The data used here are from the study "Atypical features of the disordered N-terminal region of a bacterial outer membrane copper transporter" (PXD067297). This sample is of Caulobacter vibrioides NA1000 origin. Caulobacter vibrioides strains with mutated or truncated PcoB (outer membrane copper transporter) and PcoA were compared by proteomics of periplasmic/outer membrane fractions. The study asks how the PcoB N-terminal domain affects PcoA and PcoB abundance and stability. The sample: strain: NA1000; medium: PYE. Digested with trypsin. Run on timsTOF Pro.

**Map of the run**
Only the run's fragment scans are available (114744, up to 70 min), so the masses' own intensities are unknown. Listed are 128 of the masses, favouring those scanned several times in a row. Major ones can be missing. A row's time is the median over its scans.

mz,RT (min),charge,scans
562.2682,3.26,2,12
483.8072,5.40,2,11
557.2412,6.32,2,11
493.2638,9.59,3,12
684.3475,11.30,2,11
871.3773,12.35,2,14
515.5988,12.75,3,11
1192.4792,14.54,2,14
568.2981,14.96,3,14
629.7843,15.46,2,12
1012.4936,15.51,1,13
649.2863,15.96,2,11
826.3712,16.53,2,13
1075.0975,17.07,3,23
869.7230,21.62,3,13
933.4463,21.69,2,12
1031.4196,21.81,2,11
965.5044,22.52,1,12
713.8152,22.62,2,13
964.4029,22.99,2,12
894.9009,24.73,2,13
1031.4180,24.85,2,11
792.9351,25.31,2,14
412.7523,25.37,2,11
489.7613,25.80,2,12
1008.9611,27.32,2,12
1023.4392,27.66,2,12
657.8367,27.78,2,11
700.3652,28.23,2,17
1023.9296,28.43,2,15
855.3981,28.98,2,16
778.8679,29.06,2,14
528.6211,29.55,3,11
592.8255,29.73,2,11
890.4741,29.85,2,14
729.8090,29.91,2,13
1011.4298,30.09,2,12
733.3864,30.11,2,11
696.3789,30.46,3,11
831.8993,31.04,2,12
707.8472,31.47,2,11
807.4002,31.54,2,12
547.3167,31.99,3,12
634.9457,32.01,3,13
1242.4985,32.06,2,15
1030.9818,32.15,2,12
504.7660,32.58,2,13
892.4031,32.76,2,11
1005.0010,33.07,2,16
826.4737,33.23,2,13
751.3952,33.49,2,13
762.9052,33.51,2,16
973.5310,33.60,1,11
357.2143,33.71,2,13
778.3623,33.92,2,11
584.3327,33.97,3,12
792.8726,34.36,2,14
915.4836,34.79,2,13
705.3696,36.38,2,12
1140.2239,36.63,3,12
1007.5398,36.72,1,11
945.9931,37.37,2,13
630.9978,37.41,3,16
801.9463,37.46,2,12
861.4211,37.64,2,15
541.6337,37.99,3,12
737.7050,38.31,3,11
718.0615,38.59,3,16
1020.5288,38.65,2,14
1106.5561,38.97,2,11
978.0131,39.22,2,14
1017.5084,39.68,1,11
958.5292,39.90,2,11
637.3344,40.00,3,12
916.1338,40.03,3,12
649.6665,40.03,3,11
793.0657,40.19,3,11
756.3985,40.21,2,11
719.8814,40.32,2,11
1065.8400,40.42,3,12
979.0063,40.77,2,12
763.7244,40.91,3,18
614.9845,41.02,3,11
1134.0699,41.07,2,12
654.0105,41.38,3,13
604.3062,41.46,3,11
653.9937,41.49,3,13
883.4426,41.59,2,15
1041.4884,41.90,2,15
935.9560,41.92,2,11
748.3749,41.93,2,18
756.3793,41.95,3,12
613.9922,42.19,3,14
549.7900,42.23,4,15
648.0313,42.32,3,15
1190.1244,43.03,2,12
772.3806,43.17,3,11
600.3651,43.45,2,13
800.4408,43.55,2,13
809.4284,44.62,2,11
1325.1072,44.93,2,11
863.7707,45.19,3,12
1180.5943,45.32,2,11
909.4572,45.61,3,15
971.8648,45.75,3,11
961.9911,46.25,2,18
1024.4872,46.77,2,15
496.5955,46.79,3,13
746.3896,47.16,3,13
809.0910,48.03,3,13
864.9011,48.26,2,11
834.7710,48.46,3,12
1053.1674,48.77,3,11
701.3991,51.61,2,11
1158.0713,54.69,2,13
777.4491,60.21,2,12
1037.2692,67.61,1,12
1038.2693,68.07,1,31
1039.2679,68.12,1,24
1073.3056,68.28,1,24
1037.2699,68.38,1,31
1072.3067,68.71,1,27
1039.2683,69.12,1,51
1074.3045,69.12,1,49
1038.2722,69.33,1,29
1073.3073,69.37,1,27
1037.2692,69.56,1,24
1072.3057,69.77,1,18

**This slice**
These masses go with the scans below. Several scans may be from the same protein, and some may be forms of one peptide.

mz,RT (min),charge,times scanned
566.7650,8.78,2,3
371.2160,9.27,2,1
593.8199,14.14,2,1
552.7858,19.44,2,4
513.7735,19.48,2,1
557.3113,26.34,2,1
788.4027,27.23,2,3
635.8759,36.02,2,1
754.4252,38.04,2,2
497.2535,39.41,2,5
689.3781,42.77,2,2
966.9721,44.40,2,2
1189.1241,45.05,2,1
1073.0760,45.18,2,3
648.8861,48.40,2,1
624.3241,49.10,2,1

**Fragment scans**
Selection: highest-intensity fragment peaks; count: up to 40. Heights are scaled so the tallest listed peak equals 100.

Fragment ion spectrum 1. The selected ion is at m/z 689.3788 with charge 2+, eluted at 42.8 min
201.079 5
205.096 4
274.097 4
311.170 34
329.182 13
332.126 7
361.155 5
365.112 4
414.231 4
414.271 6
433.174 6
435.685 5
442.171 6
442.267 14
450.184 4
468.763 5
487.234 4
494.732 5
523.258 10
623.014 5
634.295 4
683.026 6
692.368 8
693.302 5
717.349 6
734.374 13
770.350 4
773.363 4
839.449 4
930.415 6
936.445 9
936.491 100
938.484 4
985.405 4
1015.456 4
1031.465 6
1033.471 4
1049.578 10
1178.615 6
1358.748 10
Top candidate: VTQIPFNFQVGK, good, 90%
Source protein: beta-N-acetylhexosaminidase (CCNA_00456, A0A0H3C3S4)
Fragment annotation: 311.170 b3-H2O, 329.182 b3, 414.231 y4-NH3, 414.271 a4, 442.267 b4, 634.295 internal-PFNFQ, 692.368 y6, 839.449 y7, 936.491 y8, 1049.578 y9

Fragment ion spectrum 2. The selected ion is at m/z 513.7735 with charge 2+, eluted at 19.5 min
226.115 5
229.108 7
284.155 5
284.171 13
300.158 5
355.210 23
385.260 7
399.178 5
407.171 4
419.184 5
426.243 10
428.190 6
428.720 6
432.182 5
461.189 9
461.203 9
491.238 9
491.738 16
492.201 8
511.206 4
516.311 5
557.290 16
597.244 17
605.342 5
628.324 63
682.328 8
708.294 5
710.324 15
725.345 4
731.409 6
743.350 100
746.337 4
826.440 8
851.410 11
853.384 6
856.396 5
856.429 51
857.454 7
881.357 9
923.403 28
Top candidate: AVIDAMAAHK, firm, 99%
Source protein: beta-N-acetylhexosaminidase (CCNA_00456, A0A0H3C3S4)
Fragment annotation: 284.171 y2, 355.210 y3, 426.243 y4, 428.720 y8^2, 557.290 y5, 628.324 y6, 725.345 y7-H2O, 743.350 y7, 856.429 y8

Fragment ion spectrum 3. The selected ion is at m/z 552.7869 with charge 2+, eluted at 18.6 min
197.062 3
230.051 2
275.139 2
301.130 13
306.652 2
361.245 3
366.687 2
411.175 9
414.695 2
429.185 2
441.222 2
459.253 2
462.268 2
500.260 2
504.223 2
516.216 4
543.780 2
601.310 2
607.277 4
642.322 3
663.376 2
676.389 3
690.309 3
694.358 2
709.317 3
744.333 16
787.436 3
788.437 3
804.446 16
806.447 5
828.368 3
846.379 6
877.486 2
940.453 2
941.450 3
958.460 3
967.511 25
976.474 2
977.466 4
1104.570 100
Top candidate: HYQSLDTLK, firm, 99%
Source protein: beta-N-acetylhexosaminidase (CCNA_00456, A0A0H3C3S4)
Fragment annotation: 301.130 b2, 361.245 y3, 411.175 b3-H2O, 429.185 b3, 516.216 b4, 543.780 precursor-H2O^2, 676.389 y6, 744.333 b6, 804.446 y7, 940.453 b8-H2O, 941.450 b8-H2O+i, 958.460 b8, 967.511 y8, 1104.570 precursor

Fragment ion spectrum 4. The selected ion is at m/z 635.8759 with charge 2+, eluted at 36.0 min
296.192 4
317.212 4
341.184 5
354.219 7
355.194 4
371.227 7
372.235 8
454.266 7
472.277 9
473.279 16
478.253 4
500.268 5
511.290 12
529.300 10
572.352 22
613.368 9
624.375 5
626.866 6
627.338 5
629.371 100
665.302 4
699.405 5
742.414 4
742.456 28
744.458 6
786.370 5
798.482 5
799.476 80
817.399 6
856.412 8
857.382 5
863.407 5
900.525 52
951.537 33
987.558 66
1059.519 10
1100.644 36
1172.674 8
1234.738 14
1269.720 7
Top candidate: VALSTGLGVGQIR, firm, 99%
Source protein: beta-N-acetylhexosaminidase (CCNA_00456, A0A0H3C3S4)
Fragment annotation: 371.227 b4, 454.266 b5-H2O, 472.277 b5, 473.279 y4, 511.290 b6-H2O, 529.300 b6, 572.352 y5, 624.375 b7-H2O, 626.866 precursor-H2O^2, 629.371 y6, 699.405 b8, 742.456 y7, 798.482 b9, 799.476 y8, 900.525 y9, 987.558 y10, 1100.644 y11

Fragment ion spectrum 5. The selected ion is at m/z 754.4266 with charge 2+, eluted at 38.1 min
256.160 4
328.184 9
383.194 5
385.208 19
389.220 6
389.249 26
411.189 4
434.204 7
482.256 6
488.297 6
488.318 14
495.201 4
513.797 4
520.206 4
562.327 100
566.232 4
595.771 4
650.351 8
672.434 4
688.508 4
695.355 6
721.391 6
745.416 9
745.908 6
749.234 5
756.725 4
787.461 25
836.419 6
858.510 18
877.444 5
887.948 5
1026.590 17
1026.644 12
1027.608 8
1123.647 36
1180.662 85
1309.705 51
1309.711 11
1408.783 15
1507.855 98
Top candidate: VVEGPPAADAIVLTR, firm, 99%
Source protein: beta-N-acetylhexosaminidase (CCNA_00456, A0A0H3C3S4)
Fragment annotation: 328.184 b3, 383.194 internal-VEGP, 385.208 b4, 389.249 y3, 482.256 b5, 488.318 y4, 513.797 y10^2, 562.327 y11^2, 650.351 b7, 672.434 y6, 721.391 b8, 745.416 precursor-H2O^2, 745.908 precursor-NH3^2, 787.461 y7, 836.419 b9, 858.510 y8, 1026.590 y10, 1123.647 y11, 1180.662 y12, 1309.711 y13, 1408.783 y14, 1507.855 precursor

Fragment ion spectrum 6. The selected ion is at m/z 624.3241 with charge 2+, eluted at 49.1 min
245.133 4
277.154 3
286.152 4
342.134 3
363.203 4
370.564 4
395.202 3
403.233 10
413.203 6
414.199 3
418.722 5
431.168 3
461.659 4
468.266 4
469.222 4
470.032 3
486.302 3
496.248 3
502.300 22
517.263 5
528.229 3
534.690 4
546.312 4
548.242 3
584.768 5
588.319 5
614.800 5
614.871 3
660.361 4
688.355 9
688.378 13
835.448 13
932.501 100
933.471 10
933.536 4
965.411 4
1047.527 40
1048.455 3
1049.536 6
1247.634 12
Top candidate: SLDPFWVVER, firm, 99%
Source protein: beta-N-acetylhexosaminidase (CCNA_00456, A0A0H3C3S4)
Fragment annotation: 286.152 y2-H2O, 403.233 y3, 413.203 b4, 502.300 y4, 688.378 y5, 835.448 y6, 932.501 y7, 1047.527 y8

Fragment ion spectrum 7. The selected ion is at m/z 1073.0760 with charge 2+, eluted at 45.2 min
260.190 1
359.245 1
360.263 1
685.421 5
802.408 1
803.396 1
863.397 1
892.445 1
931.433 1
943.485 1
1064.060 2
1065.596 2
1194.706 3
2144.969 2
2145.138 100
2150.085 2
Top candidate: APTATSSTYAGPIELPTGAVLK, tentative, 60%
Source protein: beta-N-acetylhexosaminidase (CCNA_00456, A0A0H3C3S4), if the peptide is right
Fragment annotation: 685.421 y7, 1064.060 precursor-H2O^2, 1194.706 y12, 2145.138 precursor

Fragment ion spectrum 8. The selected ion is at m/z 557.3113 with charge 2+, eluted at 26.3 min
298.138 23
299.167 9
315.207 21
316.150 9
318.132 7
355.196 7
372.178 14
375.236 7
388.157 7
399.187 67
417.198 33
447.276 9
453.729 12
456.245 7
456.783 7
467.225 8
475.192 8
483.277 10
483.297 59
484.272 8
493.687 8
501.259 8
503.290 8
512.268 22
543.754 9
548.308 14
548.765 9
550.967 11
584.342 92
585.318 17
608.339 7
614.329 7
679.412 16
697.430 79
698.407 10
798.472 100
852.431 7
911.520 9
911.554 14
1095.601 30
Top candidate: DSLTITPAPAK, firm, 99%
Source protein: beta-N-acetylhexosaminidase (CCNA_00456, A0A0H3C3S4)
Fragment annotation: 298.138 b3-H2O, 315.207 y3, 316.150 b3, 399.187 b4-H2O, 417.198 b4, 447.276 y9-H2O^2, 483.297 y5, 512.268 b5-H2O, 548.308 precursor-H2O^2, 584.342 y6, 679.412 y7-H2O, 697.430 y7, 798.472 y8, 911.554 y9

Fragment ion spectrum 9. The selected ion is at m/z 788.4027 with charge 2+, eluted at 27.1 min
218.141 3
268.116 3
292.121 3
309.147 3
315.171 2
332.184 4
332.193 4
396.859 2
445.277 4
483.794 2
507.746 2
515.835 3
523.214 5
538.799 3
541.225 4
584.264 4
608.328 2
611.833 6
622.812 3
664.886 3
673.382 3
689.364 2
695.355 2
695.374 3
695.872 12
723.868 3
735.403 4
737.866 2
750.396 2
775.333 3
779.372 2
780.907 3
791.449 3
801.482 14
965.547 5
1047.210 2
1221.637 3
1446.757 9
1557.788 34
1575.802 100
Top candidate: EGPAGEAYKLDINAK, firm, 99%
Source protein: beta-N-acetylhexosaminidase (CCNA_00456, A0A0H3C3S4)
Fragment annotation: 315.171 y3-NH3, 332.193 y3, 445.277 y4, 523.214 b6-H2O, 541.225 b6, 622.812 b12^2, 673.382 y6, 695.374 y13^2, 775.333 b8, 801.482 y7, 1221.637 y11, 1446.757 y14, 1575.802 precursor

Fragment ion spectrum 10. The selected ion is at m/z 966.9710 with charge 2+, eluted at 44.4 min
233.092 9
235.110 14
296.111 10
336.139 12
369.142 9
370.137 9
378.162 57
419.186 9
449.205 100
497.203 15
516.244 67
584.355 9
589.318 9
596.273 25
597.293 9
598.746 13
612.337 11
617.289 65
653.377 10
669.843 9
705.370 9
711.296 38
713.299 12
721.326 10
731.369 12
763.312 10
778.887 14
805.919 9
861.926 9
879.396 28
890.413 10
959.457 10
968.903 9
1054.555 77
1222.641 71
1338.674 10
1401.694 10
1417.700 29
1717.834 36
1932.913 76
Top candidate: DVYAFDPAPVQLTPDER, firm, 99%
Source protein: beta-N-acetylhexosaminidase (CCNA_00456, A0A0H3C3S4)
Fragment annotation: 235.110 internal-YA, 378.162 b3, 419.186 y3, 449.205 b4, 497.203 internal-YAFD, 516.244 y4, 596.273 b5, 617.289 y5, 711.296 b6, 879.396 b8, 1054.555 y9, 1222.641 y11, 1417.700 b13

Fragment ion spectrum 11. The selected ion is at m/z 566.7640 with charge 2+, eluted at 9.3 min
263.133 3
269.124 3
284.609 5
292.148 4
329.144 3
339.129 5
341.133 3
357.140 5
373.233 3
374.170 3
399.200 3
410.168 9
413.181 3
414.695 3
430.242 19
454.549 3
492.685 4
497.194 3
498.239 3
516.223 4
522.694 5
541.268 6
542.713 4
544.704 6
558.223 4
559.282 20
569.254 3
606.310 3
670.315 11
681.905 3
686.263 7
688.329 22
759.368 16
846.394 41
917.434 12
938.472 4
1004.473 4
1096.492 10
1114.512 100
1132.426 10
Top candidate: QSASAEEPTGR, firm, 99%
Source protein: beta-N-acetylhexosaminidase (CCNA_00456, A0A0H3C3S4)
Fragment annotation: 269.124 b3-H2O, 357.140 b4-NH3, 374.170 b4, 414.695 y8-H2O^2, 430.242 y4, 541.268 y5-H2O, 559.282 y5, 670.315 y6-H2O, 686.263 b7-NH3, 688.329 y6, 759.368 y7, 846.394 y8, 917.434 y9, 1004.473 y10

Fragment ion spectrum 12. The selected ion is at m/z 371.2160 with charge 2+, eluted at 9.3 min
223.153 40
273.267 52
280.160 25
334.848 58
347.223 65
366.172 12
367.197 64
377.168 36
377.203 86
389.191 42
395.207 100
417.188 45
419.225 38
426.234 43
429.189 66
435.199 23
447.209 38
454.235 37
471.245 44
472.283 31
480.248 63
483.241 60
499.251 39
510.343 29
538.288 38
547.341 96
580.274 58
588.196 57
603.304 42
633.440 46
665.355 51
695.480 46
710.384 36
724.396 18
Top candidate: GHISSLK, fair, 65%
Source protein: beta-N-acetylhexosaminidase (CCNA_00456, A0A0H3C3S4), if the peptide is right
Fragment annotation: 347.223 y3, 395.207 b4, 547.341 y5

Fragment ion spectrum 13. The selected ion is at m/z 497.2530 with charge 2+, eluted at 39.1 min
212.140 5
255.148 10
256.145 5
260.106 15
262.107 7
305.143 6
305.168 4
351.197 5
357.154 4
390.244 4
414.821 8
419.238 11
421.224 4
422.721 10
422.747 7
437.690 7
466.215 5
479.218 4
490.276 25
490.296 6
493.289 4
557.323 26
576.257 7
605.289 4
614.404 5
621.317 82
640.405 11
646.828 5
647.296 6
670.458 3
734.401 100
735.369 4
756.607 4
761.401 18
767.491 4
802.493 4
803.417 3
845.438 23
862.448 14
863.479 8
Top candidate: MQLMAFPR, firm, 99%
Source protein: beta-N-acetylhexosaminidase (CCNA_00456, A0A0H3C3S4)
Fragment annotation: 260.106 b2, 419.238 y3, 490.276 y4, 621.317 y5, 734.401 y6, 845.438 y7-NH3

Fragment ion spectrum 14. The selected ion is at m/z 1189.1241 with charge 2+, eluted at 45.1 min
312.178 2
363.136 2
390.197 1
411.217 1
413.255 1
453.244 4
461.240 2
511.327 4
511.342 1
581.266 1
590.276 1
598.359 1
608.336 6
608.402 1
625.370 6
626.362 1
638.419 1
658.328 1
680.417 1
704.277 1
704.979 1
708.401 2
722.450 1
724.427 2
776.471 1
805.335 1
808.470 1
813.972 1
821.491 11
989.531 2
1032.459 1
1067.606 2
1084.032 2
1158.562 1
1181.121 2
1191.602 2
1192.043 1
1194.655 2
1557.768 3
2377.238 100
Top candidate: VLGVAANPVPFEPQPALSEAEGGK, good, 90%
Source protein: beta-N-acetylhexosaminidase (CCNA_00456, A0A0H3C3S4)
Fragment annotation: 390.197 y4, 461.240 y5, 511.327 b6, 590.276 y6, 608.336 b7-NH3, 625.370 b7, 821.491 b9, 1194.655 b12, 2377.238 precursor

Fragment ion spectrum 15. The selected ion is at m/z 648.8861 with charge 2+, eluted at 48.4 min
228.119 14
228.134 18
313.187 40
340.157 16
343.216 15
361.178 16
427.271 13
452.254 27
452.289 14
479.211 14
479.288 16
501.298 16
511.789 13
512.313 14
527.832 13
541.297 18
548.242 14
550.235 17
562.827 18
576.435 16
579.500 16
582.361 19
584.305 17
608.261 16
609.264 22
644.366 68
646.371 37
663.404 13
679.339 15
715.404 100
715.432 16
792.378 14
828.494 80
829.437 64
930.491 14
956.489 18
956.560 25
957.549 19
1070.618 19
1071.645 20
Top candidate: GVALQLADLIQR, good, 90%
Source protein: beta-N-acetylhexosaminidase (CCNA_00456, A0A0H3C3S4)
Fragment annotation: 228.134 b3, 313.187 internal-ALQ, 452.254 b5-NH3, 512.313 y4-NH3, 582.361 b6, 644.366 y5, 715.404 y6, 828.494 y7, 956.560 y8

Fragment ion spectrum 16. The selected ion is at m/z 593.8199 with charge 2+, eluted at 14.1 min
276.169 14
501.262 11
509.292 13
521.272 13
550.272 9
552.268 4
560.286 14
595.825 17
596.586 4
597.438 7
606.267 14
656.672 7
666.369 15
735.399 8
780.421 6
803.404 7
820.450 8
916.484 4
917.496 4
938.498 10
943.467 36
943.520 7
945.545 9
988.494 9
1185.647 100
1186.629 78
Top candidate: RNPGAAVNYPK, good, 90%
Source protein: beta-N-acetylhexosaminidase (CCNA_00456, A0A0H3C3S4)
Fragment annotation: 521.272 y4, 550.272 b6-NH3, 666.369 b7, 780.421 b8, 916.484 y9, 943.467 b9, 1186.629 precursor

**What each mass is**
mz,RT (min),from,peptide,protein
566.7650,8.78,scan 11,QSASAEEPTGR,beta-N-acetylhexosaminidase (A0A0H3C3S4)
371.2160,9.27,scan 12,GHISSLK (uncertain),"beta-N-acetylhexosaminidase (A0A0H3C3S4), if the peptide is right"
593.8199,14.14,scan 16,RNPGAAVNYPK,beta-N-acetylhexosaminidase (A0A0H3C3S4)
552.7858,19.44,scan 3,HYQSLDTLK,beta-N-acetylhexosaminidase (A0A0H3C3S4)
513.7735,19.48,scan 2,AVIDAMAAHK,beta-N-acetylhexosaminidase (A0A0H3C3S4)
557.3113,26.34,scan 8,DSLTITPAPAK,beta-N-acetylhexosaminidase (A0A0H3C3S4)
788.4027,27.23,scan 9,EGPAGEAYKLDINAK,beta-N-acetylhexosaminidase (A0A0H3C3S4)
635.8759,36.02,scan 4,VALSTGLGVGQIR,beta-N-acetylhexosaminidase (A0A0H3C3S4)
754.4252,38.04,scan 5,VVEGPPAADAIVLTR,beta-N-acetylhexosaminidase (A0A0H3C3S4)
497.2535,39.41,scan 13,MQLMAFPR,beta-N-acetylhexosaminidase (A0A0H3C3S4)
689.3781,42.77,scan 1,VTQIPFNFQVGK,beta-N-acetylhexosaminidase (A0A0H3C3S4)
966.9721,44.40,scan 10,DVYAFDPAPVQLTPDER,beta-N-acetylhexosaminidase (A0A0H3C3S4)
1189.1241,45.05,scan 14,VLGVAANPVPFEPQPALSEAEGGK,beta-N-acetylhexosaminidase (A0A0H3C3S4)
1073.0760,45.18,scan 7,APTATSSTYAGPIELPTGAVLK (uncertain),"beta-N-acetylhexosaminidase (A0A0H3C3S4), if the peptide is right"
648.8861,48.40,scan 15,GVALQLADLIQR,beta-N-acetylhexosaminidase (A0A0H3C3S4)
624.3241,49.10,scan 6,SLDPFWVVER,beta-N-acetylhexosaminidase (A0A0H3C3S4)

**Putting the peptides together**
- Scans 1, 2, 3, 4, 5, 6, 8, 9, 10, 11, 13, 14, 15 and 16: 14 peptides of beta-N-acetylhexosaminidase (CCNA_00456, A0A0H3C3S4). These scans cover residues 27-37, 64-75, 83-112, 169-187, 219-229, 421-431, 439-455, 476-483, 516-539, 542-554, 664-675 and 741-750 of its 757 residues. Scans 7 and 12 may belong here too.